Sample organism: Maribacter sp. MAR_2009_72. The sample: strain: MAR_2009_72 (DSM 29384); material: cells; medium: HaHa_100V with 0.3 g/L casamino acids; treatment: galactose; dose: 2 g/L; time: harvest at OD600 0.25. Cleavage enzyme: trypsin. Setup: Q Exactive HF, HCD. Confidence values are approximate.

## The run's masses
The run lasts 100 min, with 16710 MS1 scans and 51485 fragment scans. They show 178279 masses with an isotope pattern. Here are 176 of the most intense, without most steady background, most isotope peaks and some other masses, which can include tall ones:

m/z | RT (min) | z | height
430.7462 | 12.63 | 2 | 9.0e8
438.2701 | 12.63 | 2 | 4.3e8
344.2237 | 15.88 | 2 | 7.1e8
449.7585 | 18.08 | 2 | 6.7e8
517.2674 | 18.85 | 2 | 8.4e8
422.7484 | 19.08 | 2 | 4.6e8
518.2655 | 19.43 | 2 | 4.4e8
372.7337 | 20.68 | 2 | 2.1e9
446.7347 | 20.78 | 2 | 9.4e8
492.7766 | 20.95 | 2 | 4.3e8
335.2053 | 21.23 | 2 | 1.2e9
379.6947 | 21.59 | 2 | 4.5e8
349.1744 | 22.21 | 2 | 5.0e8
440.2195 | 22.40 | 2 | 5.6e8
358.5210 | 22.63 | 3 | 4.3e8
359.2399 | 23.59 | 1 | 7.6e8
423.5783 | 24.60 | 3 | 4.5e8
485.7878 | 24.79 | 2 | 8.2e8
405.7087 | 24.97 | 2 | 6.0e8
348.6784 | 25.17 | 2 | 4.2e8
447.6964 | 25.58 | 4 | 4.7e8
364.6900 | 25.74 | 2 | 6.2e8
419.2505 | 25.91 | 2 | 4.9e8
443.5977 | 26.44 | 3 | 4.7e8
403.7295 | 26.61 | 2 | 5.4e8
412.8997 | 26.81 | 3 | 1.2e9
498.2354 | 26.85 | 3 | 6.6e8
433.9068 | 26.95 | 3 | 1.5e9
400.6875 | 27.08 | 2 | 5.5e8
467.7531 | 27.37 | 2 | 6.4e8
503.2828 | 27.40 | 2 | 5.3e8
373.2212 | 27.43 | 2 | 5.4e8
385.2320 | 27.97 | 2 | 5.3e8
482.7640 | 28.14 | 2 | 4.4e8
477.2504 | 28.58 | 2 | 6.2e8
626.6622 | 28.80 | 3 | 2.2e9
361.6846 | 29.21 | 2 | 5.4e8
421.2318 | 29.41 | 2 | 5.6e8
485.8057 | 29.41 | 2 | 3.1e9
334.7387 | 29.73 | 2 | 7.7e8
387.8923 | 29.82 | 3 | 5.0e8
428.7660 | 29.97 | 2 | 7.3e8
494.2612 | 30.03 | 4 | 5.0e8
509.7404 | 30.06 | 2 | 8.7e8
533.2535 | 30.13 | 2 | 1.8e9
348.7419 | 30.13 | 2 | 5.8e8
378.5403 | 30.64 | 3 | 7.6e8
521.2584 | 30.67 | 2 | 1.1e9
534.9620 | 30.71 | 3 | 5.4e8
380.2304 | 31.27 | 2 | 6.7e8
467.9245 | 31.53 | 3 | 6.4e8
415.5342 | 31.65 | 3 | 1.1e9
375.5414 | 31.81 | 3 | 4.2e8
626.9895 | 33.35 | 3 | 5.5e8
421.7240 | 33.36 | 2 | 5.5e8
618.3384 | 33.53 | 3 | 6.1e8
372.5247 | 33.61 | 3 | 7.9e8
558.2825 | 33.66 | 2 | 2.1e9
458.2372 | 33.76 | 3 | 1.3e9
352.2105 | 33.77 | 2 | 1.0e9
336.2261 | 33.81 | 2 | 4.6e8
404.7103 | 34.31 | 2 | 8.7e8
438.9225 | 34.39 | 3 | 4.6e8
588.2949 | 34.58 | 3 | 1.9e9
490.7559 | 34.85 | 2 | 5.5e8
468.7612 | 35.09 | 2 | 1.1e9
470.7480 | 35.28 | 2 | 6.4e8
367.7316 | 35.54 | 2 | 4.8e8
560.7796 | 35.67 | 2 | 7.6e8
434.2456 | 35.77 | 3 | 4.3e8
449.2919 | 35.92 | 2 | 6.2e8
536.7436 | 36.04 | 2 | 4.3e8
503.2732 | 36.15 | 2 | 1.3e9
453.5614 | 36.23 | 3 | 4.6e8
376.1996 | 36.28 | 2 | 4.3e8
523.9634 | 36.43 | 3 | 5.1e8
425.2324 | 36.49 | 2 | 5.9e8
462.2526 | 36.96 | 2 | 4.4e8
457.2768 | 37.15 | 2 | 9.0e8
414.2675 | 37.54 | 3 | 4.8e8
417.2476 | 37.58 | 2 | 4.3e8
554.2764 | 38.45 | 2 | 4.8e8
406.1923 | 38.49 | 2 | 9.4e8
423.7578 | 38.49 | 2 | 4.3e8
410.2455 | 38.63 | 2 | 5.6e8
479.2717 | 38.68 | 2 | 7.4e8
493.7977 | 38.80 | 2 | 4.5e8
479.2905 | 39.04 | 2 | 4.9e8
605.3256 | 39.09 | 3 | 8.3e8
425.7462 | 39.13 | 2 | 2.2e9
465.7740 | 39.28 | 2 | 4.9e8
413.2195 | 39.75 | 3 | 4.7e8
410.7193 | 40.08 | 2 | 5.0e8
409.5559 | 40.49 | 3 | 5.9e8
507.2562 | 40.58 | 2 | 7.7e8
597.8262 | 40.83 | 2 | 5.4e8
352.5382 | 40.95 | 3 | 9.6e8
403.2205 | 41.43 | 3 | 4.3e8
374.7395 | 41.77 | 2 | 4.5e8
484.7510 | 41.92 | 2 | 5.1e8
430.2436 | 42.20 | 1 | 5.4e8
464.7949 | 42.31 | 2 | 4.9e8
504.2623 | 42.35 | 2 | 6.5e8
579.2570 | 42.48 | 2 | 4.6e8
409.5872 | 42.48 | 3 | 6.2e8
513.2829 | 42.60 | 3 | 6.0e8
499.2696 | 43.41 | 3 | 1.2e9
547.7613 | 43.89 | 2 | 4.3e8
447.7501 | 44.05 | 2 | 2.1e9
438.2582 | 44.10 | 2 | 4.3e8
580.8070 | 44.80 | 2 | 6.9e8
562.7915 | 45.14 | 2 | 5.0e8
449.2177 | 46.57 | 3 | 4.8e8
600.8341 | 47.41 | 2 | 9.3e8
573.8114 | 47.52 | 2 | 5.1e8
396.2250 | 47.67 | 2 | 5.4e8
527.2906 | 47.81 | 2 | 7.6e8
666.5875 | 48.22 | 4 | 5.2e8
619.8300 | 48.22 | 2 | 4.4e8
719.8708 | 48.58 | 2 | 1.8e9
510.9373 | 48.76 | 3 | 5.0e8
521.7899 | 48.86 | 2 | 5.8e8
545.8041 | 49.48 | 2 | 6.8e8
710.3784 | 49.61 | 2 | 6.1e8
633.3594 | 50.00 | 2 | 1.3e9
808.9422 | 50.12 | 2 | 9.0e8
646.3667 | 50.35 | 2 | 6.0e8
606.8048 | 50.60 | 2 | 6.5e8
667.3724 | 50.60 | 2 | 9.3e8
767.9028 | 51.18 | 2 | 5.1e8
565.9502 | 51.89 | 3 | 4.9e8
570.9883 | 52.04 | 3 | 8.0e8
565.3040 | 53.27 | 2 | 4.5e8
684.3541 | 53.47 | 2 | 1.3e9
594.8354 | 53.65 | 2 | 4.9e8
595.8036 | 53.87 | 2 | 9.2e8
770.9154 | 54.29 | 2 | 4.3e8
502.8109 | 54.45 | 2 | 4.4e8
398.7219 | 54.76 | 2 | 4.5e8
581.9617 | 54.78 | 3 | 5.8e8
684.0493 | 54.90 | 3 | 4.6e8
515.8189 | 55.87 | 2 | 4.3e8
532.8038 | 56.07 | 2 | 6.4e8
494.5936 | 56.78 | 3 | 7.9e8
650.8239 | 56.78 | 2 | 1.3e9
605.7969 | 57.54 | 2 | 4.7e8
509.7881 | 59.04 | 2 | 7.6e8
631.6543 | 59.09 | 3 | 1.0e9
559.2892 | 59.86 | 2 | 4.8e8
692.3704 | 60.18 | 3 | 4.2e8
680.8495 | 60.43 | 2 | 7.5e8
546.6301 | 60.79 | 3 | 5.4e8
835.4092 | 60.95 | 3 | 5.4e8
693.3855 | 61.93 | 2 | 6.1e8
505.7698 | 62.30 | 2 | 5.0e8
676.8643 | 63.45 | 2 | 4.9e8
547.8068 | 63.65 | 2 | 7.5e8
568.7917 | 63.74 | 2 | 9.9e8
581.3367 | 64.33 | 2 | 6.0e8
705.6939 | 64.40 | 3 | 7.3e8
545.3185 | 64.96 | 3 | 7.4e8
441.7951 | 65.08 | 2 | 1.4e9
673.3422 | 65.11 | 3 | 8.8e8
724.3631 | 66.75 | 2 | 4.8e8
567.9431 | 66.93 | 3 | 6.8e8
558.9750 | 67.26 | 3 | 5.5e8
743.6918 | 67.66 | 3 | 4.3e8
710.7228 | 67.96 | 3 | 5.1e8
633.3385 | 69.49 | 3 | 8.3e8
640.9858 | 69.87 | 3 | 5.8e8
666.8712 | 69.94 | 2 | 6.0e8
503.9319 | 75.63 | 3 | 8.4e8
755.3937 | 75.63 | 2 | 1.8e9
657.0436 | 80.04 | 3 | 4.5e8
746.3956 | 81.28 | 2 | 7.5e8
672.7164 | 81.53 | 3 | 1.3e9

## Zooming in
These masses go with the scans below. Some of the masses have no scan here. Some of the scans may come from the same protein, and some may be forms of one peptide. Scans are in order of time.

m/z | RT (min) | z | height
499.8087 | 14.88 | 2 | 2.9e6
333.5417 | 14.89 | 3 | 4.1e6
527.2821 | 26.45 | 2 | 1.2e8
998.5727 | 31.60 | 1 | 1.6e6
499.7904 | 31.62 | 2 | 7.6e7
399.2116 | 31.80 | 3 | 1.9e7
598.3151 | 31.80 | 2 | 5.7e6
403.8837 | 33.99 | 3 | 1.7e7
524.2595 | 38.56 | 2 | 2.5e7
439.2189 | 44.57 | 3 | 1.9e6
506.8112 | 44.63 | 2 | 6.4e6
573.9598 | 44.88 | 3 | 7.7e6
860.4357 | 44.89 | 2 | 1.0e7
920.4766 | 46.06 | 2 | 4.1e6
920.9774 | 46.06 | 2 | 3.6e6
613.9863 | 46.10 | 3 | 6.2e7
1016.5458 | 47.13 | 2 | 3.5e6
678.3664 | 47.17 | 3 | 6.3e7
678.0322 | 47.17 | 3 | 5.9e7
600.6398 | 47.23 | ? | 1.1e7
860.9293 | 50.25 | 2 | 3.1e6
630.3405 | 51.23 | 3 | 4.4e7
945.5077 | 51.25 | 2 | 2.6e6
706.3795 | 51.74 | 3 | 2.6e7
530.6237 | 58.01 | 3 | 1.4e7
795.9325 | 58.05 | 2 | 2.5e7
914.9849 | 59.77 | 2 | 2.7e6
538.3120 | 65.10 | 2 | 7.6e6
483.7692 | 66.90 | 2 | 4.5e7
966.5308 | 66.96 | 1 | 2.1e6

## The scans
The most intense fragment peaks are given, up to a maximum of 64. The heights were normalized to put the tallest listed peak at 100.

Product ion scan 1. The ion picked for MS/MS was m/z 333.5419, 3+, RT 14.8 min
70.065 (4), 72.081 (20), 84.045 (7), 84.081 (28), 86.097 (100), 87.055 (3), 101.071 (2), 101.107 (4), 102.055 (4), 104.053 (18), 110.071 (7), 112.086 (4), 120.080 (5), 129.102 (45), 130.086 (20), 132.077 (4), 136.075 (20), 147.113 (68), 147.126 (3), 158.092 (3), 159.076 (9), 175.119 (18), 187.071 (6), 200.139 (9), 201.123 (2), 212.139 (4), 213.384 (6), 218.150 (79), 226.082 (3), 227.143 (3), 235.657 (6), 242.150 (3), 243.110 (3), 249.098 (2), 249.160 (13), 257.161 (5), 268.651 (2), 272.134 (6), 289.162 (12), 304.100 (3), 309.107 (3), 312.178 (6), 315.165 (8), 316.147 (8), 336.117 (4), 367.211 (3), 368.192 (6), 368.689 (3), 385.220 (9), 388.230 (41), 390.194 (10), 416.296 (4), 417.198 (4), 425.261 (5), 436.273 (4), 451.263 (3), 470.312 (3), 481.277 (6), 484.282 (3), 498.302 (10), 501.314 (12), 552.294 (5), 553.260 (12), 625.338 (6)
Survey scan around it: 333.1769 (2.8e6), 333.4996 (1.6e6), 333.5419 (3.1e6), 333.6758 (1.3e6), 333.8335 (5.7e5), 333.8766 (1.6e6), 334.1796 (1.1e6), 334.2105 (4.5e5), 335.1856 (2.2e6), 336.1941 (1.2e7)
Match: KQQILVNR
Estimated confidence: 0.99
Also possible: none
Peak assignments: [(72.081, "imm V"), (84.045, "imm Q-NH3"), (84.081, "imm K-NH3"), (86.097, "imm L/I"), (87.055, "imm N"), (101.071, "imm Q"), (101.107, "a1"), (112.086, "imm R-NH3"), (120.080, "b2-H2O 2+"), (158.092, "y1-NH3"), (175.119, "y1"), (257.161, "b2"), (272.134, "y2-NH3"), (289.162, "y2"), (367.211, "b3-H2O"), (368.192, "b3-NH3"), (385.220, "b3"), (388.230, "y3"), (470.312, "a4"), (481.277, "b4-NH3"), (484.282, "y4-NH3"), (498.302, "b4"), (501.314, "y4")]

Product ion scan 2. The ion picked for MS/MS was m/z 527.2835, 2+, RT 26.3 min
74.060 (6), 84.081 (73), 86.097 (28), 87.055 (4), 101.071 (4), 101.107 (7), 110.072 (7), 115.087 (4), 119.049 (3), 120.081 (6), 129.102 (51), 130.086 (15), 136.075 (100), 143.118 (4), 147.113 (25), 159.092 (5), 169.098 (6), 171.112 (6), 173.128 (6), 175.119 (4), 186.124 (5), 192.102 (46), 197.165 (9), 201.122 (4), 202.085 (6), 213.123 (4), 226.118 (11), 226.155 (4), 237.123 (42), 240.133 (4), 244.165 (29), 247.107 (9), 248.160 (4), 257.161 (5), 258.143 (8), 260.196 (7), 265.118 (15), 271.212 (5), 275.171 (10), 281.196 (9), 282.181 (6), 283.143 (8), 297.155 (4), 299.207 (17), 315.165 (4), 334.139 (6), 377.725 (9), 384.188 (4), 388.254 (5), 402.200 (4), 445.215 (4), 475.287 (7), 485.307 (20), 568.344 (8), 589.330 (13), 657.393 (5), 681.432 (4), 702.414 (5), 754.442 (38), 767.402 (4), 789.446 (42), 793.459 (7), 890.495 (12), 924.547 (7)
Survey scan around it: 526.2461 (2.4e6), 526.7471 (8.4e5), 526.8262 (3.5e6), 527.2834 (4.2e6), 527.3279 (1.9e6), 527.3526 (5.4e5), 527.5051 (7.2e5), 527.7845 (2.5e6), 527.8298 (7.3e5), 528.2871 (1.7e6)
Match: YTSLNSIQK
Estimated confidence: 0.70
Also possible: YTSLNSLQK - 0.25
Peak assignments, assuming the first: [(74.060, "imm T"), (84.081, "imm K-NH3"), (86.097, "imm L/I"), (87.055, "imm N"), (101.071, "imm Q"), (101.107, "imm K"), (129.102, "y1-H2O"), (130.086, "y1-NH3"), (136.075, "imm Y"), (147.113, "y1"), (173.128, "int SL-CO"), (201.122, "int SL"), (237.123, "a2"), (247.107, "b2-H2O"), (257.161, "y2-H2O"), (258.143, "y2-NH3"), (265.118, "b2"), (275.171, "y2"), (297.155, "int SLN-H2O"), (315.165, "int SLN"), (334.139, "b3-H2O"), (388.254, "y3"), (402.200, "int SLNS"), (475.287, "y4"), (589.330, "y5"), (702.414, "y6"), (789.446, "y7"), (890.495, "y8")]
Likely co-fragmented peptide: KGLPTAPQLK/2 at m/z 526.83, with b2 186.124, y2 260.196, b3 299.207, y4 485.307, b6 568.344, y6 657.393, y7 754.442, b8 793.459, y9 924.547

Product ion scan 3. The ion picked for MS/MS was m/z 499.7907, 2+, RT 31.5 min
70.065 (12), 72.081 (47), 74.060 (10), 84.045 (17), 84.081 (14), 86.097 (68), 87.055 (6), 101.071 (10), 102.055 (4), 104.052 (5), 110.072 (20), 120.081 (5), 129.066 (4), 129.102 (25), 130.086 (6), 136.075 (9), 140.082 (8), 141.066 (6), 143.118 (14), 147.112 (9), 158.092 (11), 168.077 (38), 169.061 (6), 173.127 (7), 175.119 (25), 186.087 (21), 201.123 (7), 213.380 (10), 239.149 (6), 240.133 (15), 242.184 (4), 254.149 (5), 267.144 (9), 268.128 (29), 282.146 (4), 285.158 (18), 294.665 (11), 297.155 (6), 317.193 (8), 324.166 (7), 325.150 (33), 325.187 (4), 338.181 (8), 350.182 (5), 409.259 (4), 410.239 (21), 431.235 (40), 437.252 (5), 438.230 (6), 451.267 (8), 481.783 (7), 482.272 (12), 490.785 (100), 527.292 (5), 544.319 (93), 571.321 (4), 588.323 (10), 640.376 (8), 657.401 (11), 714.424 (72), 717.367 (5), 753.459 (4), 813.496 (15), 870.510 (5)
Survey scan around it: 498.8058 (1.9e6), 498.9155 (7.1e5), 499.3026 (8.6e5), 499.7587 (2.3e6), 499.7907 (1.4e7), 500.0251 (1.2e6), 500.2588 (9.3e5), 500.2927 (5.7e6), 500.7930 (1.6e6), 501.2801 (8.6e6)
Match: QGVGIINAAR
Estimated confidence: 0.99
Also possible: none
Peak assignments: [(72.081, "imm V"), (84.045, "imm Q-NH3"), (86.097, "imm L/I"), (87.055, "imm N"), (101.071, "a1"), (158.092, "a2"), (168.077, "b2-H2O"), (169.061, "b2-NH3"), (175.119, "y1"), (186.087, "b2"), (267.144, "b3-H2O"), (268.128, "b3-NH3"), (285.158, "b3"), (317.193, "y3"), (324.166, "b4-H2O"), (325.150, "b4-NH3"), (431.235, "y4"), (437.252, "b5-H2O"), (438.230, "b5-NH3"), (490.785, "precursor-H2O 2+"), (527.292, "y5-NH3"), (544.319, "y5"), (640.376, "y6-NH3"), (657.401, "y6"), (714.424, "y7"), (813.496, "y8"), (870.510, "y9")]

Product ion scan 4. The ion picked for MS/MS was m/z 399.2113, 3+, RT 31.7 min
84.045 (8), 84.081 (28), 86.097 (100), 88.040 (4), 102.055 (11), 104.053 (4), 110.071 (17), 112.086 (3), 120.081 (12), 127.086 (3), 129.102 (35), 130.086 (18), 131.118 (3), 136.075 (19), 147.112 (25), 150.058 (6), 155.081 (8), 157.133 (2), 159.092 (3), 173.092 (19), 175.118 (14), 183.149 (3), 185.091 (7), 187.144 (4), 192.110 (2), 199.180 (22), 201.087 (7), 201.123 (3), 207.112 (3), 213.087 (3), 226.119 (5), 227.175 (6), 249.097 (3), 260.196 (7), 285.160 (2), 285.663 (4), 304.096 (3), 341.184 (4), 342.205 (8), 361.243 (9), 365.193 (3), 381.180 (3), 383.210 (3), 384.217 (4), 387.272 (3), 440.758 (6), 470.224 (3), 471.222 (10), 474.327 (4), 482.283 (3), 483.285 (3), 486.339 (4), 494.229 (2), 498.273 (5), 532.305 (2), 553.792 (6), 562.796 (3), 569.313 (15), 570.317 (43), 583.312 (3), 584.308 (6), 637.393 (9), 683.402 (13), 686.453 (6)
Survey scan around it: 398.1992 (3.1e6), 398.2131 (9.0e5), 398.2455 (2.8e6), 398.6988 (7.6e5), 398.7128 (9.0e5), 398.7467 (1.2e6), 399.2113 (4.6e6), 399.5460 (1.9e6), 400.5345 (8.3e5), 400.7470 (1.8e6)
Match: AEDDKYITIK
Estimated confidence: 0.99
Also possible: none
Peak assignments: [(84.045, "imm E-H2O"), (84.081, "imm K-NH3"), (86.097, "imm L/I"), (88.040, "imm D"), (102.055, "imm E"), (129.102, "y1-H2O"), (130.086, "y1-NH3"), (136.075, "imm Y"), (147.112, "y1"), (173.092, "a2"), (201.087, "b2"), (260.196, "y2"), (361.243, "y3"), (440.758, "y7 2+"), (474.327, "y4"), (498.273, "y8 2+"), (553.792, "y9-H2O 2+"), (562.796, "y9 2+"), (637.393, "y5")]

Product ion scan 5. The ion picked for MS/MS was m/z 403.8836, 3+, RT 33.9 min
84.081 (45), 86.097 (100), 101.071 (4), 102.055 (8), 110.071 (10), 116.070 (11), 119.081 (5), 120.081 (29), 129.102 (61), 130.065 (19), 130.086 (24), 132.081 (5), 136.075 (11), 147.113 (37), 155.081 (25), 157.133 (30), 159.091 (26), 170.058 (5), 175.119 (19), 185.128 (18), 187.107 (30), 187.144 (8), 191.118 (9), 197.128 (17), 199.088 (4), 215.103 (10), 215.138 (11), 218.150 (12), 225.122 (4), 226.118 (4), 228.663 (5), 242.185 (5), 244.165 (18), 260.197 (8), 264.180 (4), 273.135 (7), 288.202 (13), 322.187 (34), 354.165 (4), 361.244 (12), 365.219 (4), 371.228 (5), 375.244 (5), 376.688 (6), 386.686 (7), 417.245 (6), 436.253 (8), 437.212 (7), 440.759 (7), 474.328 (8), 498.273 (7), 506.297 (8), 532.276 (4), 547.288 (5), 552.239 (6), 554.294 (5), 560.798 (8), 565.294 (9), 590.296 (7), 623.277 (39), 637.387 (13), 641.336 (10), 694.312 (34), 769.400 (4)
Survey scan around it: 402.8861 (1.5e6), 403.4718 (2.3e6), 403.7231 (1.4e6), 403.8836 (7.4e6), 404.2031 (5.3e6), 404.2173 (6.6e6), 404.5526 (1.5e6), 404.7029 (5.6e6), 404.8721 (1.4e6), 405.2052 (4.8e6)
Relative to scan 4, this peptide measures about 14.02 Da heavier. Recurring here: that scan's y1, y2, y3, y4, y5, y7 2+ and y8 2+. Shifted by that mass: that scan's b2 to 215.103.
Match: AE(me)DDKYITIK
Estimated confidence: 0.90
Also possible: none
Peak assignments: [(84.081, "imm K-NH3"), (86.097, "imm L/I"), (129.102, "y1-H2O"), (130.086, "y1-NH3"), (136.075, "imm Y"), (147.113, "y1"), (187.107, "a2"), (215.103, "b2"), (228.663, "y4-H2O 2+"), (242.185, "y2-H2O"), (260.197, "y2"), (361.244, "y3"), (440.759, "y7 2+"), (474.328, "y4"), (498.273, "y8 2+"), (506.297, "int KYIT"), (560.798, "y9-H2O 2+"), (637.387, "y5")]

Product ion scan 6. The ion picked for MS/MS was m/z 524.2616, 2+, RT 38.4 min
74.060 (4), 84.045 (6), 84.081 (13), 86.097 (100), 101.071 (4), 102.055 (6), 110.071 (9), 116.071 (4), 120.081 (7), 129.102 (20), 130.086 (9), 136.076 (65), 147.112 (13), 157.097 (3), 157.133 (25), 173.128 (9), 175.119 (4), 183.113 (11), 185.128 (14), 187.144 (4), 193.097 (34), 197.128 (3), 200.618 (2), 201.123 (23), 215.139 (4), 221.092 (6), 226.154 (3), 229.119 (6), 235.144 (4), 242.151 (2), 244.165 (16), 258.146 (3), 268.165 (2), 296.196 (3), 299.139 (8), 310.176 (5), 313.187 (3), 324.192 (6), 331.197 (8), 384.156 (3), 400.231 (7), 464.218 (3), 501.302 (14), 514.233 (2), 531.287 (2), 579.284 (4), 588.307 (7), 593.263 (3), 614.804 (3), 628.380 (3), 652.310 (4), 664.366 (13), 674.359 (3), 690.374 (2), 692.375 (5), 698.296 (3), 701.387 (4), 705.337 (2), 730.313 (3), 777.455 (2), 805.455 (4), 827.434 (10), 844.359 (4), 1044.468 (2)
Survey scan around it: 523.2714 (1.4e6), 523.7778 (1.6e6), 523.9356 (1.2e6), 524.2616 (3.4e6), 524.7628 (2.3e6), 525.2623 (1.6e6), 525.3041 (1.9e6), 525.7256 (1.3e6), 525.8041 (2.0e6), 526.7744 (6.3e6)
Match: GYYYGLSPK
Estimated confidence: 0.99
Also possible: none
Peak assignments: [(84.081, "imm K-NH3"), (86.097, "imm L/I"), (129.102, "y1-H2O"), (130.086, "y1-NH3"), (136.076, "imm Y"), (147.112, "y1"), (173.128, "int LS-CO"), (183.113, "int LS-H2O"), (193.097, "a2"), (201.123, "int LS"), (221.092, "b2"), (226.154, "y2-H2O"), (242.151, "y5-H2O 2+"), (244.165, "y2"), (258.146, "int GLS"), (313.187, "y3-H2O"), (331.197, "y3"), (384.156, "b3"), (501.302, "y5"), (664.366, "y6"), (827.434, "y7")]

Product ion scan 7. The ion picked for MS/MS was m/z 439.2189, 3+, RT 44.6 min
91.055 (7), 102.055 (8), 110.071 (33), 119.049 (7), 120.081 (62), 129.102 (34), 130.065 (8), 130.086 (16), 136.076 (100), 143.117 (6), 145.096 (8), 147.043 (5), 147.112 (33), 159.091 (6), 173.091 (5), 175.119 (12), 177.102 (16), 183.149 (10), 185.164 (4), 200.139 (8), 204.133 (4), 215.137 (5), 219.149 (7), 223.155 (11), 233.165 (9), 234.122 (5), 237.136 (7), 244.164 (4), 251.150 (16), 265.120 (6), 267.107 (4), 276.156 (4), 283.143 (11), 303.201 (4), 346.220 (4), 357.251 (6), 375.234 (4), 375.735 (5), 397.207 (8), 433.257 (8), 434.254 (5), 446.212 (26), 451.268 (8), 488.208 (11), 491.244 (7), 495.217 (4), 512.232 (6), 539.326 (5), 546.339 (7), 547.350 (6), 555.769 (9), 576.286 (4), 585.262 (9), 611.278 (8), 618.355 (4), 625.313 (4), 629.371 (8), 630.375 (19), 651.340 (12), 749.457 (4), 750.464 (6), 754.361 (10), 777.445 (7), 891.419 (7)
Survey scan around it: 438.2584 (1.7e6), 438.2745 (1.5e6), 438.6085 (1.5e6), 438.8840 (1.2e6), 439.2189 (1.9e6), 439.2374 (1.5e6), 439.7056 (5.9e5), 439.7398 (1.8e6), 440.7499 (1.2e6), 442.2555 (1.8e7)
Match: YFLHEIDSYK selected as M+1
Estimated confidence: 0.99
Also possible: none
Peak assignments: [(102.055, "imm E"), (110.071, "imm H"), (120.081, "imm F"), (129.102, "y1-H2O"), (130.086, "y1-NH3"), (136.076, "imm Y"), (147.112, "y1"), (223.155, "int LH-CO"), (251.150, "int LH"), (267.107, "int HE"), (283.143, "a2"), (397.207, "y3"), (446.212, "y7 2+"), (495.217, "int HEID"), (512.232, "y4"), (576.286, "y9 2+"), (625.313, "y5"), (754.361, "y6"), (891.419, "y7")]

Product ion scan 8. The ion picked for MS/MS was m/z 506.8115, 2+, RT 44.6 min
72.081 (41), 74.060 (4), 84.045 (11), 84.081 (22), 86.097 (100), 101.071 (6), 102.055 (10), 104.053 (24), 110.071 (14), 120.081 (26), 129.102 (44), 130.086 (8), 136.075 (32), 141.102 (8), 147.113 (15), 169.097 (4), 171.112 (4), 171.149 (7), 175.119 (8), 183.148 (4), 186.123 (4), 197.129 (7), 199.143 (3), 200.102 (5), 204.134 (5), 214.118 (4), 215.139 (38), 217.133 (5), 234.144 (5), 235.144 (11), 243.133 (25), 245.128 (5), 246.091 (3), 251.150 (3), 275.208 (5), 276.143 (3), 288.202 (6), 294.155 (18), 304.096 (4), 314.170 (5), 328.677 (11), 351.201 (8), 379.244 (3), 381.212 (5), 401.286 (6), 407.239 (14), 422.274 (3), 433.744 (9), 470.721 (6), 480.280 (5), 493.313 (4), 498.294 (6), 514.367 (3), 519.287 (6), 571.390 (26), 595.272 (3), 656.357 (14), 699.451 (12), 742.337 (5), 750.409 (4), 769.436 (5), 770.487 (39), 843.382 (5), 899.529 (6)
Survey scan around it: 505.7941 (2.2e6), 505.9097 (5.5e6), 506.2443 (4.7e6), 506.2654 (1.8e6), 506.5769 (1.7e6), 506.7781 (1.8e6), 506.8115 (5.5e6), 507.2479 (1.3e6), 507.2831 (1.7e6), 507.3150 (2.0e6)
Match: LEAQGLIIR
Estimated confidence: 0.99
Also possible: none
Peak assignments: [(84.045, "imm E-H2O"), (86.097, "imm L/I"), (101.071, "imm Q"), (102.055, "imm E"), (175.119, "y1"), (215.139, "a2"), (243.133, "b2"), (288.202, "y2"), (314.170, "b3"), (401.286, "y3"), (498.294, "precursor-NH3 2+"), (514.367, "y4"), (571.390, "y5"), (699.451, "y6"), (770.487, "y7"), (899.529, "y8")]
Likely co-fragmented peptide: APTFEDFGK/2 at m/z 506.24, with y1 147.113, b2 169.097, y2 204.134, y3 351.201, y5 595.272, y6 742.337, y7 843.382

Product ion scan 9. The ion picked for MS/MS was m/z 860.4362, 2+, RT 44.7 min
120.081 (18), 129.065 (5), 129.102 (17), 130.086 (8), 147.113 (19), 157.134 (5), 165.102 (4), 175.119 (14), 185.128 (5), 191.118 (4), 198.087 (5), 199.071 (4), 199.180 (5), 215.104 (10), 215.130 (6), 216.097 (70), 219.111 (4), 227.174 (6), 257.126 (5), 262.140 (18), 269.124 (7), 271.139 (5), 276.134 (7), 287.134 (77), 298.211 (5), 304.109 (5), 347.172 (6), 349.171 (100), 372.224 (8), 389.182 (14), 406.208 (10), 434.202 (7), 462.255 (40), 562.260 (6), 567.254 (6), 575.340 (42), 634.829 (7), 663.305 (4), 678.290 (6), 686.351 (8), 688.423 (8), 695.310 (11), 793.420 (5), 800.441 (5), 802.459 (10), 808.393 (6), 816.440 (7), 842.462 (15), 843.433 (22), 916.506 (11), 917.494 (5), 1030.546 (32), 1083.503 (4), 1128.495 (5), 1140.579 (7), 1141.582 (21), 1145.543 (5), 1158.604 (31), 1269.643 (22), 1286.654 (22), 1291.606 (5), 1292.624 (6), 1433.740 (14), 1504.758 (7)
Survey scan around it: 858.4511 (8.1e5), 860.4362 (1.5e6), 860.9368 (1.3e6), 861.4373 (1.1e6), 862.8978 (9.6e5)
Match: TNAFQQNNNILISDK
Estimated confidence: 0.99
Also possible: none
Peak assignments: [(120.081, "imm F"), (129.102, "y1-H2O"), (130.086, "y1-NH3"), (147.113, "y1"), (191.118, "int AF-CO"), (198.087, "b2-H2O"), (199.071, "b2-NH3"), (199.180, "int IL-CO"), (216.097, "b2"), (219.111, "int AF"), (227.174, "int IL"), (257.126, "int QQ"), (262.140, "y2"), (269.124, "b3-H2O"), (276.134, "int FQ"), (287.134, "b3"), (347.172, "int AFQ"), (349.171, "y3"), (406.208, "a4"), (434.202, "b4"), (462.255, "y4"), (562.260, "b5"), (575.340, "y5"), (634.829, "y11-H2O 2+"), (688.423, "y6"), (802.459, "y7"), (916.506, "y8"), (1030.546, "y9"), (1128.495, "b10-NH3"), (1141.582, "y10-NH3"), (1145.543, "b10"), (1158.604, "y10"), (1269.643, "y11-NH3"), (1286.654, "y11"), (1433.740, "y12"), (1504.758, "y13")]

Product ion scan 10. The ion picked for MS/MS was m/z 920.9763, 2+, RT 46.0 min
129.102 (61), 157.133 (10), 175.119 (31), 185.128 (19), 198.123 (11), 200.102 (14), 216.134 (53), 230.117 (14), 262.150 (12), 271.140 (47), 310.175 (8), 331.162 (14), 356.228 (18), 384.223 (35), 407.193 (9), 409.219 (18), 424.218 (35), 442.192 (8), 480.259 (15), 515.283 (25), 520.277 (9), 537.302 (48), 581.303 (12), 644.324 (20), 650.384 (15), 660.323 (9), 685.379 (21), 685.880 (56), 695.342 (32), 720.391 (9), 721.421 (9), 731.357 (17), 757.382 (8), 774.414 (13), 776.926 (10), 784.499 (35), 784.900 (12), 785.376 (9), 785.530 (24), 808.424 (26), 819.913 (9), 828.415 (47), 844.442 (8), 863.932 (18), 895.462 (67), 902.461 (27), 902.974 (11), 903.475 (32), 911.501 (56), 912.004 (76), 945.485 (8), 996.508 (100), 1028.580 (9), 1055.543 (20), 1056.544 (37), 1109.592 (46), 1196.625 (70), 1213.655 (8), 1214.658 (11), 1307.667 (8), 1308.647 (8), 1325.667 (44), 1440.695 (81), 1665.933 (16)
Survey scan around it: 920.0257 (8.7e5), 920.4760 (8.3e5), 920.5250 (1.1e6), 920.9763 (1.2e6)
Match: IASKDESLTSLNTAFSR selected as M+1
Estimated confidence: 0.99
Also possible: none
Peak assignments: [(157.133, "a2"), (175.119, "y1"), (185.128, "b2"), (198.123, "int SK-H2O"), (216.134, "int SK"), (262.150, "y2"), (331.162, "int SKD"), (407.193, "int TAFS"), (409.219, "y3"), (480.259, "y4"), (515.283, "b5"), (581.303, "y5"), (644.324, "b6"), (695.342, "y6"), (731.357, "b7"), (784.900, "y14 2+"), (808.424, "y7"), (828.415, "y15 2+"), (844.442, "b8"), (863.932, "y16 2+"), (895.462, "y8"), (945.485, "b9"), (996.508, "y9"), (1109.592, "y10"), (1196.625, "y11"), (1307.667, "y12-H2O"), (1308.647, "y12-NH3"), (1325.667, "y12"), (1440.695, "y13")]

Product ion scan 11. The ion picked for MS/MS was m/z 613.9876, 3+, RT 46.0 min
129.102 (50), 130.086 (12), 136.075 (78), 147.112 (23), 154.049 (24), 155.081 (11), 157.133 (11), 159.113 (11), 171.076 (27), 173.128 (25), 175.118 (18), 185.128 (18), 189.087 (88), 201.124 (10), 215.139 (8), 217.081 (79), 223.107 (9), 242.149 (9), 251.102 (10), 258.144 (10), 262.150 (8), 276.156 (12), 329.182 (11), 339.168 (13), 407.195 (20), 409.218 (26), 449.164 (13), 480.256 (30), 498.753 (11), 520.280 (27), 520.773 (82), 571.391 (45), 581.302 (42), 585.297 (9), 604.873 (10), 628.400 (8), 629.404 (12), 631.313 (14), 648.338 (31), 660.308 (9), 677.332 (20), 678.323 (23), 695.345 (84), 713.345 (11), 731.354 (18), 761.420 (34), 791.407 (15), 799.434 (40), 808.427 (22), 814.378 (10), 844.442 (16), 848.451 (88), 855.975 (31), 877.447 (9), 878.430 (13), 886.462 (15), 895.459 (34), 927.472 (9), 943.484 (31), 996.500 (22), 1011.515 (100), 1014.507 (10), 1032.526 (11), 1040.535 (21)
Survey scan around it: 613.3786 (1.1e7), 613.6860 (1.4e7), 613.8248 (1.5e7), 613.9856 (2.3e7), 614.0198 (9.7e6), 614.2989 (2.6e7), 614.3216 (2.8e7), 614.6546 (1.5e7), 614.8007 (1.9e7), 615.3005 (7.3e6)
Match: IASKDESLTSLNTAFSR
Estimated confidence: 0.99
Also possible: none
Peak assignments: [(157.133, "a2"), (175.118, "y1"), (185.128, "b2"), (258.144, "b5 2+"), (262.150, "y2"), (329.182, "int LNT"), (339.168, "y6-H2O 2+"), (409.218, "y3"), (480.256, "y4"), (498.753, "y9 2+"), (581.302, "y5"), (677.332, "y6-H2O"), (678.323, "y6-NH3"), (695.345, "y6"), (713.345, "b7-H2O"), (731.354, "b7"), (791.407, "y7-NH3"), (808.427, "y7"), (844.442, "b8"), (877.447, "y8-H2O"), (878.430, "y8-NH3"), (895.459, "y8"), (927.472, "b9-H2O"), (996.500, "y9"), (1014.507, "b10-H2O"), (1032.526, "b10")]

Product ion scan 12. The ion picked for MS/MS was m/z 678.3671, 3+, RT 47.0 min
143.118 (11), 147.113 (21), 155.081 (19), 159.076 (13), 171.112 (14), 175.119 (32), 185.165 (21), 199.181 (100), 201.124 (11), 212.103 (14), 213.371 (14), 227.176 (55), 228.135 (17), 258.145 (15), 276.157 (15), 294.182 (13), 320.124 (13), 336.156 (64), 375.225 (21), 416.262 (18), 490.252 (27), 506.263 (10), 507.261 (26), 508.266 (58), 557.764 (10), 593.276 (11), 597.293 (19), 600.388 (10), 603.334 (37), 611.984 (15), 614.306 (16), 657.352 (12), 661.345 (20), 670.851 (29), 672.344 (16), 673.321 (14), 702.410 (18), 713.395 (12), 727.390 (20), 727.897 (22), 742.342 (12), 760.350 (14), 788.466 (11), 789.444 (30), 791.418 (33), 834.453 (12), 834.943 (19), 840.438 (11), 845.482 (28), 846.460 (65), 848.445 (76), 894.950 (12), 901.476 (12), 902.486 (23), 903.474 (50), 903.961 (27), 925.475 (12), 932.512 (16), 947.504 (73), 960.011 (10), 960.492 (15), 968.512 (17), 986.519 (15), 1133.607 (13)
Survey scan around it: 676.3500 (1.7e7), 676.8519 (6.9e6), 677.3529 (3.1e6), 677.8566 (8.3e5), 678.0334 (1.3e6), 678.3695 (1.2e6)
Match: ILADKTQESVTGSVLDVEK selected as M+1
Estimated confidence: 0.99
Also possible: none
Peak assignments: [(147.113, "y1"), (159.076, "int TG"), (199.181, "a2"), (201.124, "int VT"), (227.176, "b2"), (258.145, "y2-H2O"), (276.157, "y2"), (375.225, "y3"), (490.252, "y4"), (603.334, "y5"), (702.410, "y6"), (789.444, "y7"), (846.460, "y8"), (894.950, "y17-NH3 2+"), (903.474, "y17 2+"), (947.504, "y9"), (960.011, "y18 2+"), (968.512, "b9-H2O"), (986.519, "b9"), (1133.607, "y11")]

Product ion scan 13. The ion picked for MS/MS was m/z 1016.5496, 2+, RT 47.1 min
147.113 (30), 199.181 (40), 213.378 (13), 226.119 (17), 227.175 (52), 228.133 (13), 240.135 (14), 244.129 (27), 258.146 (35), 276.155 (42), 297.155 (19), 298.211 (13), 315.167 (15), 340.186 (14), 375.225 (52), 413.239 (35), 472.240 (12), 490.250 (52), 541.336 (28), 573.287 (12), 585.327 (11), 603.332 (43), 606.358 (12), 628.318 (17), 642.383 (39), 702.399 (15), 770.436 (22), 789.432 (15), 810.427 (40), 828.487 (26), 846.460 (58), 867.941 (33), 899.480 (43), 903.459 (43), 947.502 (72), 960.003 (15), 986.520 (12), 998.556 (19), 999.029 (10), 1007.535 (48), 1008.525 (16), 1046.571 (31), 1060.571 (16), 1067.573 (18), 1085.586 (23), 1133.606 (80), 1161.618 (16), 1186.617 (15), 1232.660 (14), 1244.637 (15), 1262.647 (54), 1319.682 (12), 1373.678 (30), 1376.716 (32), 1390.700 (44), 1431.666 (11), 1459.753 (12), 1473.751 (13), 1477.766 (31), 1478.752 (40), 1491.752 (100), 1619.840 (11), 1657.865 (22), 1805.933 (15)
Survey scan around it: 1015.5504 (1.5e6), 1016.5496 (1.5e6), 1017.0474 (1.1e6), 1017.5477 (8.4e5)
Match: ILADKTQESVTGSVLDVEK
Estimated confidence: 0.99
Also possible: none
Peak assignments: [(147.113, "y1"), (199.181, "a2"), (227.175, "b2"), (244.129, "int DK"), (258.146, "y2-H2O"), (276.155, "y2"), (298.211, "b3"), (315.167, "int ADK"), (375.225, "y3"), (413.239, "b4"), (472.240, "y4-H2O"), (490.250, "y4"), (541.336, "b5"), (585.327, "y5-H2O"), (603.332, "y5"), (642.383, "b6"), (702.399, "y6"), (770.436, "b7"), (789.432, "y7"), (810.427, "y15 2+"), (846.460, "y8"), (867.941, "y16 2+"), (899.480, "b8"), (903.459, "y17 2+"), (947.502, "y9"), (960.003, "y18 2+"), (986.520, "b9"), (1007.535, "precursor-H2O 2+"), (1046.571, "y10"), (1067.573, "b10-H2O"), (1085.586, "b10"), (1133.606, "y11"), (1186.617, "b11"), (1244.637, "y12-H2O"), (1262.647, "y12"), (1373.678, "y13-NH3"), (1390.700, "y13"), (1473.751, "y14-H2O"), (1491.752, "y14"), (1619.840, "y15"), (1657.865, "b16"), (1805.933, "y17")]

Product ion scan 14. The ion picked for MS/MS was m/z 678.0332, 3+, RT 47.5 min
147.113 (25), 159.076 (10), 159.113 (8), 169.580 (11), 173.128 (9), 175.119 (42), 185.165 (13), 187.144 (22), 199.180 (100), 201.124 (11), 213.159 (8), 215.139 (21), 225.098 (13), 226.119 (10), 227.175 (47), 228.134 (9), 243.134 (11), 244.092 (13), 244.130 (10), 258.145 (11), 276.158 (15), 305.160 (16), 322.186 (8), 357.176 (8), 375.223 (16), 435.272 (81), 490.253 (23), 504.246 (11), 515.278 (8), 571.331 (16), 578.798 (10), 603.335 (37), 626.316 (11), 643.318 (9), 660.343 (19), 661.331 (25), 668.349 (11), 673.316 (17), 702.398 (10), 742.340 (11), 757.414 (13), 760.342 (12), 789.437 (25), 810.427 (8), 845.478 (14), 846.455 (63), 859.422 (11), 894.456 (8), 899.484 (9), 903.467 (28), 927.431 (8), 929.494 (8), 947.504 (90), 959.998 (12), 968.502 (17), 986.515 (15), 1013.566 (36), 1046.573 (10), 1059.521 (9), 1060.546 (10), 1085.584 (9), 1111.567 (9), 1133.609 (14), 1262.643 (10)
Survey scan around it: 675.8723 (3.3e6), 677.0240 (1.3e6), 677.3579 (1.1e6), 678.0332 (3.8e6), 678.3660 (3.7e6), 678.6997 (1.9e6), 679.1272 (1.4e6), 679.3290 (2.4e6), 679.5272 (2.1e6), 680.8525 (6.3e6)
Same neutral mass as scan 13, in a different charge state and at about the same time. Shared peaks include that scan's y8, y9, y10, y11, y12, y15 2+, y17 2+ and y18 2+.
Match: ILADKTQESVTGSVLDVEK
Estimated confidence: 0.99
Also possible: none
Peak assignments: [(147.113, "y1"), (159.076, "int TG"), (173.128, "int VT-CO"), (185.165, "int VL-CO"), (199.180, "a2"), (201.124, "int VT"), (213.159, "int VL"), (227.175, "b2"), (244.130, "int DK"), (258.145, "y2-H2O"), (276.158, "y2"), (375.223, "y3"), (490.253, "y4"), (515.278, "y10-NH3 2+"), (603.335, "y5"), (702.398, "y6"), (789.437, "y7"), (810.427, "y15 2+"), (846.455, "y8"), (859.422, "y16-NH3 2+"), (894.456, "y17-H2O 2+"), (899.484, "b8"), (903.467, "y17 2+"), (929.494, "y9-H2O"), (947.504, "y9"), (959.998, "y18 2+"), (968.502, "b9-H2O"), (986.515, "b9"), (1046.573, "y10"), (1085.584, "b10"), (1133.609, "y11"), (1262.643, "y12")]

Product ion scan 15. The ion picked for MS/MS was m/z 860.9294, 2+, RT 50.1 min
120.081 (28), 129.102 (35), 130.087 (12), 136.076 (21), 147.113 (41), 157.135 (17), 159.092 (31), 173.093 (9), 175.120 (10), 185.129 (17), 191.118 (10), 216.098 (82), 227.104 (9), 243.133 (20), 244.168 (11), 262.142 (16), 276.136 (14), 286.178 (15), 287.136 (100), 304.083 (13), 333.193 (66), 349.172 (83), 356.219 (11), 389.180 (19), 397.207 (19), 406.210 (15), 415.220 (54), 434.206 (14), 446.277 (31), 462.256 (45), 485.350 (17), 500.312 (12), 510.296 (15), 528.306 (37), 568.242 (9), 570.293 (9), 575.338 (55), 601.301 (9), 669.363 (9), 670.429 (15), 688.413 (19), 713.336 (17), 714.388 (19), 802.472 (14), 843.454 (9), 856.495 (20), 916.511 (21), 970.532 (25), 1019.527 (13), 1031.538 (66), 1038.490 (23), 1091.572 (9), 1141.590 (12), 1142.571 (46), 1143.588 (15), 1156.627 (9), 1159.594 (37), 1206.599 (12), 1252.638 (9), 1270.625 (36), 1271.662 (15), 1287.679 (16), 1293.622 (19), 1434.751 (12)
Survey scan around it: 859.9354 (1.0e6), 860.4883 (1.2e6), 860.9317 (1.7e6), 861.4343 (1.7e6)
Compared with scan 9, the neutral mass is about 0.99 Da heavier. Recurring here: that scan's y1, y2, y3, y4, y5, y6, y7 and y8. Shifted by that mass: that scan's y9 to 1031.538, y10 to 1159.594, y12 to 1434.751.
Match: TNAFQQN(deam)NNILISDK
Estimated confidence: 0.95
Also possible: none
Peak assignments: [(120.081, "imm F"), (129.102, "y1-H2O"), (130.087, "y1-NH3"), (147.113, "y1"), (216.098, "b2"), (262.142, "y2"), (276.136, "int FQ"), (287.136, "b3"), (349.172, "y3"), (406.210, "a4"), (434.206, "b4"), (462.256, "y4"), (575.338, "y5"), (688.413, "y6"), (802.472, "y7"), (916.511, "y8"), (1031.538, "y9"), (1141.590, "y10-H2O"), (1142.571, "y10-NH3"), (1159.594, "y10"), (1270.625, "y11-NH3"), (1287.679, "y11"), (1434.751, "y12")]

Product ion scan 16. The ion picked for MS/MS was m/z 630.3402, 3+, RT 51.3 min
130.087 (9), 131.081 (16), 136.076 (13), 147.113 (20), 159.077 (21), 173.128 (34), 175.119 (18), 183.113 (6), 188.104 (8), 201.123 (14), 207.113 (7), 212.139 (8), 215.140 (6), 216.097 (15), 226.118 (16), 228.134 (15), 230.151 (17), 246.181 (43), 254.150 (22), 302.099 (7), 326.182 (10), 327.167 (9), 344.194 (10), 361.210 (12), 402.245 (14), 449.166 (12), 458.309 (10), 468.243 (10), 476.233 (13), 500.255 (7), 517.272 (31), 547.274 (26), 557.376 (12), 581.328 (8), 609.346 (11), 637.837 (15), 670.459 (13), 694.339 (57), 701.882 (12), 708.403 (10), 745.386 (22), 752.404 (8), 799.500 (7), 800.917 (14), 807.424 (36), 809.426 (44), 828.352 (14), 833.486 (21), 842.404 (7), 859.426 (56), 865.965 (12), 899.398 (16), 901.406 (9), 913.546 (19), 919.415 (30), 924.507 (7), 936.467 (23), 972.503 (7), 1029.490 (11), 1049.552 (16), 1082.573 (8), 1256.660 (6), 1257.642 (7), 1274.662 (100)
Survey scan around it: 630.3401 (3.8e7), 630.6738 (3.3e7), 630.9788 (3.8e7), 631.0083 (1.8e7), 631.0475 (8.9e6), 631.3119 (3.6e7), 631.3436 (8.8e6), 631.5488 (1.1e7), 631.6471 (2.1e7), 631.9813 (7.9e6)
Match: ASINTKPQLEIFADDVK
Estimated confidence: 0.99
Also possible: none
Peak assignments: [(130.087, "y1-NH3"), (131.081, "a2"), (147.113, "y1"), (159.077, "b2"), (173.128, "int SI-CO"), (183.113, "int SI-H2O"), (188.104, "int NT-CO"), (201.123, "int SI"), (212.139, "int TK-H2O"), (216.097, "int NT"), (226.118, "int PQ"), (228.134, "int IN"), (230.151, "int TK"), (246.181, "y2"), (254.150, "b3-H2O"), (302.099, "int ADD"), (326.182, "int NTK-H2O"), (344.194, "int NTK"), (361.210, "y3"), (449.166, "int FADD"), (468.243, "int PQLE"), (476.233, "y4"), (547.274, "y5"), (581.328, "int PQLEI"), (637.837, "y11 2+"), (694.339, "y6"), (701.882, "y12 2+"), (752.404, "y13 2+"), (800.917, "y14-NH3 2+"), (807.424, "y7"), (809.426, "y14 2+"), (865.965, "y15 2+"), (936.467, "y8"), (1049.552, "y9"), (1082.573, "b10"), (1256.660, "y11-H2O"), (1257.642, "y11-NH3"), (1274.662, "y11")]

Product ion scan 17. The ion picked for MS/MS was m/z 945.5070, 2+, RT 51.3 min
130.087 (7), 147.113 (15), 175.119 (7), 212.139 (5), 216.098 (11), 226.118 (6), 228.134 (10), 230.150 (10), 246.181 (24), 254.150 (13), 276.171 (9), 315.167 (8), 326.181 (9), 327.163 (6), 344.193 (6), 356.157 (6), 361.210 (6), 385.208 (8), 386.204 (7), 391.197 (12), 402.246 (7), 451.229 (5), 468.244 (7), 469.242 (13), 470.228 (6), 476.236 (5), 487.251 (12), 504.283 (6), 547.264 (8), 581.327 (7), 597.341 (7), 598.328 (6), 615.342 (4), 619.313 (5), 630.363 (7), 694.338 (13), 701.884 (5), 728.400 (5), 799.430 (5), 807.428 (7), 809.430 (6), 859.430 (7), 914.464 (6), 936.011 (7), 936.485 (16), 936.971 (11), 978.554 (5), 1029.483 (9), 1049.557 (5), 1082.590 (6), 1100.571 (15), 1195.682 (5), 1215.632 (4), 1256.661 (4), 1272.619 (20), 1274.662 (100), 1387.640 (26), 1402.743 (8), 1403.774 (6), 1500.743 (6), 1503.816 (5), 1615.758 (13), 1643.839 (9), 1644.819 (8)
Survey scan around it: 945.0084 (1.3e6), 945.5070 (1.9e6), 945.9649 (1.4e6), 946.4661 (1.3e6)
Match: ASINTKPQLEIFADDVK selected as M+1
Estimated confidence: 0.99
Also possible: none
Peak assignments: [(130.087, "y1-NH3"), (147.113, "y1"), (212.139, "int TK-H2O"), (216.098, "int NT"), (226.118, "int PQ"), (228.134, "int IN"), (230.150, "int TK"), (246.181, "y2"), (254.150, "b3-H2O"), (315.167, "int SIN"), (326.181, "int NTK-H2O"), (344.193, "int NTK"), (361.210, "y3"), (386.204, "b4"), (468.244, "int PQLE"), (469.242, "b5-H2O"), (470.228, "b5-NH3"), (476.236, "y4"), (487.251, "b5"), (547.264, "y5"), (581.327, "int PQLEI"), (597.341, "b6-H2O"), (598.328, "b11 2+"), (615.342, "b6"), (694.338, "y6"), (701.884, "y12 2+"), (728.400, "int PQLEIF"), (807.428, "y7"), (809.430, "y14 2+"), (936.011, "precursor-H2O 2+"), (936.485, "y8"), (1049.557, "y9"), (1082.590, "b10"), (1195.682, "b11"), (1256.661, "y11-H2O"), (1274.662, "y11"), (1402.743, "y12"), (1503.816, "y13"), (1643.839, "b15")]

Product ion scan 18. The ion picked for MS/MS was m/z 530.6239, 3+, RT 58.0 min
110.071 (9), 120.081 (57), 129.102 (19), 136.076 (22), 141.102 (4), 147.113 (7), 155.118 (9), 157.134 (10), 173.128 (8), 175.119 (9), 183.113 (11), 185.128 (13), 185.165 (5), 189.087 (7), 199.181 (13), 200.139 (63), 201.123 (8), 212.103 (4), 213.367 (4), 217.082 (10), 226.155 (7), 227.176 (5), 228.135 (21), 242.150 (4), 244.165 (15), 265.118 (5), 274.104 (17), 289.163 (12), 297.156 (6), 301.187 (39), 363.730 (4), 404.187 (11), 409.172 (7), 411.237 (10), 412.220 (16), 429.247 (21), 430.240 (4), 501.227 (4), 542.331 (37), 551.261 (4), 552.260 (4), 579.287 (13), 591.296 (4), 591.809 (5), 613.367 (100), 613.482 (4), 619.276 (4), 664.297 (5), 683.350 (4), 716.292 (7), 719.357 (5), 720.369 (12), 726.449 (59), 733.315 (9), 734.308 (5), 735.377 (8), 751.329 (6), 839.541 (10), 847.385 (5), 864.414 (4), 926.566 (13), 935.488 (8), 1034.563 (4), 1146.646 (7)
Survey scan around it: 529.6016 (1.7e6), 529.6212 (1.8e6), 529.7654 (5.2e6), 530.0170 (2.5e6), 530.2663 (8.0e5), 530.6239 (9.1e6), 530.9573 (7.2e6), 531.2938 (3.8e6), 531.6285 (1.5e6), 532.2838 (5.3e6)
Match: NISEGYSLLAIQGPK
Estimated confidence: 0.99
Also possible: none
Peak assignments: [(129.102, "y1-H2O"), (136.076, "imm Y"), (147.113, "y1"), (157.134, "int LA-CO"), (173.128, "int IS-CO"), (183.113, "int IS-H2O"), (185.128, "int LA"), (189.087, "int SE-CO"), (199.181, "int LL-CO"), (200.139, "a2"), (201.123, "int IS"), (217.082, "int SE"), (226.155, "y2-H2O"), (227.176, "int LL"), (228.135, "b2"), (242.150, "int IQ"), (244.165, "y2"), (274.104, "int SEG"), (297.156, "b3-H2O"), (301.187, "y3"), (363.730, "y7 2+"), (411.237, "y4-H2O"), (412.220, "y4-NH3"), (429.247, "y4"), (501.227, "b5"), (542.331, "y5"), (613.367, "y6"), (664.297, "b6"), (726.449, "y7"), (733.315, "b7-H2O"), (734.308, "b7-NH3"), (751.329, "b7"), (839.541, "y8"), (847.385, "b8-NH3"), (864.414, "b8"), (926.566, "y9"), (1146.646, "y11")]

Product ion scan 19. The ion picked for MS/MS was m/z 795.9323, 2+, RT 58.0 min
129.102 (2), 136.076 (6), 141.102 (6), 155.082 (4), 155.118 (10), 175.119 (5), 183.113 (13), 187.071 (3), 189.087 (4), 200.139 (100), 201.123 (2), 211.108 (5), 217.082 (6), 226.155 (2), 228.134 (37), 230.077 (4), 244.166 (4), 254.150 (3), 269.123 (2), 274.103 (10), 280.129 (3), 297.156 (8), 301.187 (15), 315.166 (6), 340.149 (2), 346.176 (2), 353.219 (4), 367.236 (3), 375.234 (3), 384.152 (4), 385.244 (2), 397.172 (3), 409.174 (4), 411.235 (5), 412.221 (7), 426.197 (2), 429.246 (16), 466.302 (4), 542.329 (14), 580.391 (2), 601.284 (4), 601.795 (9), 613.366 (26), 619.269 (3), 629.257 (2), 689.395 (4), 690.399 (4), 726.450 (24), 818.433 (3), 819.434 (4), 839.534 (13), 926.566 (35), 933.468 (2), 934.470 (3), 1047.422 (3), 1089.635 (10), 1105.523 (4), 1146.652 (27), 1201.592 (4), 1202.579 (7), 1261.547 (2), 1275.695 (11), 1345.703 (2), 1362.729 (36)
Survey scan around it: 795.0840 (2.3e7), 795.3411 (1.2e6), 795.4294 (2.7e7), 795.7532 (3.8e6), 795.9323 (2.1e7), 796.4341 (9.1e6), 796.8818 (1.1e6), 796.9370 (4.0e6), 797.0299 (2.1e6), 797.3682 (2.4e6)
Match: NISEGYSLLAIQGPK selected as M+1
Estimated confidence: 0.99
Also possible: none
Peak assignments: [(129.102, "y1-H2O"), (136.076, "imm Y"), (155.082, "int GP"), (183.113, "int IS-H2O"), (187.071, "int EG"), (189.087, "int SE-CO"), (200.139, "a2"), (201.123, "int IS"), (211.108, "b2-NH3"), (217.082, "int SE"), (226.155, "y2-H2O"), (228.134, "b2"), (244.166, "y2"), (274.103, "int SEG"), (297.156, "b3-H2O"), (301.187, "y3"), (315.166, "b3"), (385.244, "int SLLA"), (411.235, "y4-H2O"), (412.221, "y4-NH3"), (426.197, "b4-H2O"), (429.246, "y4"), (542.329, "y5"), (613.366, "y6"), (726.450, "y7"), (839.534, "y8"), (926.566, "y9"), (1089.635, "y10"), (1146.652, "y11"), (1275.695, "y12"), (1345.703, "y13-NH3"), (1362.729, "y13")]

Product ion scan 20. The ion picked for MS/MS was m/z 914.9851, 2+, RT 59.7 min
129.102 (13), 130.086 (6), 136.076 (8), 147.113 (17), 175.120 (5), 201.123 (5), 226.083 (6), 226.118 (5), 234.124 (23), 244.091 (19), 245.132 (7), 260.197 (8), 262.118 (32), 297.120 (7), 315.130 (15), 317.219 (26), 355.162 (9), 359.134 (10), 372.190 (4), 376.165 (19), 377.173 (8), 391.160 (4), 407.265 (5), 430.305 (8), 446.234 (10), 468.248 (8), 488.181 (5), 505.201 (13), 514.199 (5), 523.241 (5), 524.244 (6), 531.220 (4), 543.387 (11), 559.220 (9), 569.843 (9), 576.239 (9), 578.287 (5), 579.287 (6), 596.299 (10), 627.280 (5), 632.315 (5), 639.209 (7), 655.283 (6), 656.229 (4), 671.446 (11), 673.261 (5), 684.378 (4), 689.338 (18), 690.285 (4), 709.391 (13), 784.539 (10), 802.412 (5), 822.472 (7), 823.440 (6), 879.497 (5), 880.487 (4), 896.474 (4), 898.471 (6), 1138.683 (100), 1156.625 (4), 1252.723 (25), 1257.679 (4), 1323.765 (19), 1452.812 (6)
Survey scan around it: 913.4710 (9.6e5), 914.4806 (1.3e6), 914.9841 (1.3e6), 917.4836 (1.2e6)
Match: NFNEANPQEIQLIGLK selected as M+1
Estimated confidence: 0.99
Also possible: none
Peak assignments: [(129.102, "y1-H2O"), (130.086, "y1-NH3"), (147.113, "y1"), (226.083, "int NE-H2O"), (226.118, "int PQ"), (234.124, "a2"), (244.091, "int NE"), (260.197, "y2"), (262.118, "b2"), (297.120, "int NEA-H2O"), (315.130, "int NEA"), (317.219, "y3"), (355.162, "int PQE"), (359.134, "b3-NH3"), (376.165, "b3"), (391.160, "int FNE"), (430.305, "y4"), (468.248, "int PQEI"), (488.181, "b4-NH3"), (505.201, "b4"), (543.387, "y5"), (559.220, "b5-NH3"), (569.843, "y10 2+"), (576.239, "b5"), (671.446, "y6"), (673.261, "b6-NH3"), (690.285, "b6"), (709.391, "int PQEIQL"), (784.539, "y7"), (1138.683, "y10"), (1252.723, "y11"), (1323.765, "y12"), (1452.812, "y13")]

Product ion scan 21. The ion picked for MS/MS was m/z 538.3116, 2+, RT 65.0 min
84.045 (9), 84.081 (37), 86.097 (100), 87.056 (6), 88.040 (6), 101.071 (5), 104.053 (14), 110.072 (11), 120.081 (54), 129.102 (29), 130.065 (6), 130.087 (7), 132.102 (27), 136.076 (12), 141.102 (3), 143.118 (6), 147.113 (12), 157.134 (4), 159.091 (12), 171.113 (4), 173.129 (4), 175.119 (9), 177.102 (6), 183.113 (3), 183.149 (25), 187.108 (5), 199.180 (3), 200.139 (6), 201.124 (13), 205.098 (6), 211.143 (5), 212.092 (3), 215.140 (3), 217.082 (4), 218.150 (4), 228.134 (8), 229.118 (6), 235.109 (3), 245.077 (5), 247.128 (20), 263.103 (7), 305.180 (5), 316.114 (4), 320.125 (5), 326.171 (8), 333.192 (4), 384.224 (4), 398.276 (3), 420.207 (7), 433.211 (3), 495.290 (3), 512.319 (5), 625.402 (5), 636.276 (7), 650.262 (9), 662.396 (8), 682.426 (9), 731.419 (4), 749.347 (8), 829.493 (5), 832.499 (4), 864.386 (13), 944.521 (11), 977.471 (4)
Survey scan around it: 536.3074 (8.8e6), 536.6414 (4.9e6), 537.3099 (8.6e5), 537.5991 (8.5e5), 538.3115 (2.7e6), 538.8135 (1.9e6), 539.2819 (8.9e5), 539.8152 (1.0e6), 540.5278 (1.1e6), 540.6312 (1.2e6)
Match: KLGVNLGFDL
Estimated confidence: 0.99
Also possible: none
Peak assignments: [(84.081, "imm K-NH3"), (86.097, "imm L/I"), (87.056, "imm N"), (88.040, "imm D"), (120.081, "imm F"), (132.102, "y1"), (229.118, "y2-H2O"), (247.128, "y2"), (320.125, "int GFD"), (384.224, "int LGVN"), (398.276, "b4"), (433.211, "y4-H2O"), (495.290, "b5-NH3"), (512.319, "b5"), (625.402, "b6"), (682.426, "b7"), (829.493, "b8"), (944.521, "b9")]

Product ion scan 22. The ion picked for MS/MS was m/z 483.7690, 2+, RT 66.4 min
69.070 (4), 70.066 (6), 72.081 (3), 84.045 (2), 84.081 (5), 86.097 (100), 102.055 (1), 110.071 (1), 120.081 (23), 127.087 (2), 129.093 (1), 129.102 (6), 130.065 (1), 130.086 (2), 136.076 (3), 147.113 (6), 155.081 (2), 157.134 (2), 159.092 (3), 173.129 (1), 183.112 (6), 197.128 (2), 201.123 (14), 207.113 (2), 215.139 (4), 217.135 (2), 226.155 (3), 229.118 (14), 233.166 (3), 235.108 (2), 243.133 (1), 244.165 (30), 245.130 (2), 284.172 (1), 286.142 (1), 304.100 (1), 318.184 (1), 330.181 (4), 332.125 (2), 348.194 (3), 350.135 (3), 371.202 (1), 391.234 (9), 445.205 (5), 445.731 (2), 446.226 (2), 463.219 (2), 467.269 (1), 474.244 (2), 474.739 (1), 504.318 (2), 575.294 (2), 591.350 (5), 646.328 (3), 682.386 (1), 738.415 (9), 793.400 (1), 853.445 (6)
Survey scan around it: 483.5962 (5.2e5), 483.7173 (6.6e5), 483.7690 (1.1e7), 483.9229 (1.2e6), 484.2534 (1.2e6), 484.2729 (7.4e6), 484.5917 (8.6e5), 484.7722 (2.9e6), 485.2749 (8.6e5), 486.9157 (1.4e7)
Match: IDFSIFPK
Estimated confidence: 0.99
Also possible: none
Peak assignments: [(70.066, "imm P"), (84.081, "imm K-NH3"), (86.097, "imm L/I"), (120.081, "imm F"), (129.102, "y1-H2O"), (130.086, "y1-NH3"), (147.113, "y1"), (201.123, "a2"), (207.113, "int FS-CO"), (217.135, "int FP-CO"), (226.155, "y2-H2O"), (229.118, "b2"), (235.108, "int FS"), (244.165, "y2"), (245.130, "int FP"), (332.125, "int DFS-H2O"), (348.194, "a3"), (350.135, "int DFS"), (391.234, "y3"), (445.205, "b4-H2O"), (463.219, "b4"), (504.318, "y4"), (591.350, "y5"), (738.415, "y6"), (853.445, "y7")]

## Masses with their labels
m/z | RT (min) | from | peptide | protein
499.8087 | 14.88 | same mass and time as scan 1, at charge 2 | KQQILVNR | -
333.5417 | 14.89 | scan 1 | KQQILVNR | -
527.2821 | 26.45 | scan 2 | YTSLNSIQK (I or L uncertain) | Fe-S cluster assembly protein SufD (A0ABY0UWF8)
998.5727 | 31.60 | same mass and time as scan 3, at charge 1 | QGVGIINAAR | -
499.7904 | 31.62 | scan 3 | QGVGIINAAR | -
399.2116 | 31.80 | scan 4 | AEDDKYITIK | -
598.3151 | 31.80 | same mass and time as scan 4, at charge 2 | AEDDKYITIK | -
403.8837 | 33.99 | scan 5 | AE(me)DDKYITIK | -
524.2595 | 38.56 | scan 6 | GYYYGLSPK | -
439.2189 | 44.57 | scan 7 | YFLHEIDSYK selected as M+1 | Fe-S cluster assembly protein SufD (A0ABY0UWF8)
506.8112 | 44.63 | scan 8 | LEAQGLIIR | -
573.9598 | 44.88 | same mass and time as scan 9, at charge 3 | TNAFQQNNNILISDK | Fe-S cluster assembly protein SufD (A0ABY0UWF8)
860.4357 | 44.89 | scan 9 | TNAFQQNNNILISDK | Fe-S cluster assembly protein SufD (A0ABY0UWF8)
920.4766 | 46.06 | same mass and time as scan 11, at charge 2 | IASKDESLTSLNTAFSR | Fe-S cluster assembly protein SufD (A0ABY0UWF8)
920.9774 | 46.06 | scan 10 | IASKDESLTSLNTAFSR selected as M+1 | Fe-S cluster assembly protein SufD (A0ABY0UWF8)
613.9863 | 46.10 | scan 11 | IASKDESLTSLNTAFSR | Fe-S cluster assembly protein SufD (A0ABY0UWF8)
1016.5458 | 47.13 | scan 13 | ILADKTQESVTGSVLDVEK | -
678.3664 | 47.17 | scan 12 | ILADKTQESVTGSVLDVEK selected as M+1 | -
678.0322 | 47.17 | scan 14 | ILADKTQESVTGSVLDVEK | -
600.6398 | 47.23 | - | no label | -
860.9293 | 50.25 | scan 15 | TNAFQQN(deam)NNILISDK | Fe-S cluster assembly protein SufD (A0ABY0UWF8)
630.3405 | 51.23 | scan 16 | ASINTKPQLEIFADDVK | Fe-S cluster assembly protein SufD (A0ABY0UWF8)
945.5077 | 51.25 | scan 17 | ASINTKPQLEIFADDVK selected as M+1 | Fe-S cluster assembly protein SufD (A0ABY0UWF8)
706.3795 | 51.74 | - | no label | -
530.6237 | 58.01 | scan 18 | NISEGYSLLAIQGPK | -
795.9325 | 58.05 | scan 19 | NISEGYSLLAIQGPK selected as M+1 | -
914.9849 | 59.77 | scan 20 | NFNEANPQEIQLIGLK selected as M+1 | -
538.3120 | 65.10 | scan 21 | KLGVNLGFDL | Fe-S cluster assembly protein SufD (A0ABY0UWF8)
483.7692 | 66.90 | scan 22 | IDFSIFPK | Fe-S cluster assembly protein SufD (A0ABY0UWF8)
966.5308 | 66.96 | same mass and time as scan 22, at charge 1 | IDFSIFPK | Fe-S cluster assembly protein SufD (A0ABY0UWF8)

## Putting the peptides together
- Scans 2, 7, 9, 10, 11, 15, 16, 17, 21 and 22: 7 peptides of Fe-S cluster assembly protein SufD (SAMN05192545_3281, A0ABY0UWF8, Maribacter dokdonensis). These scans cover residues 50-66, 79-88, 133-149, 338-369 and 429-438 of its 438 residues.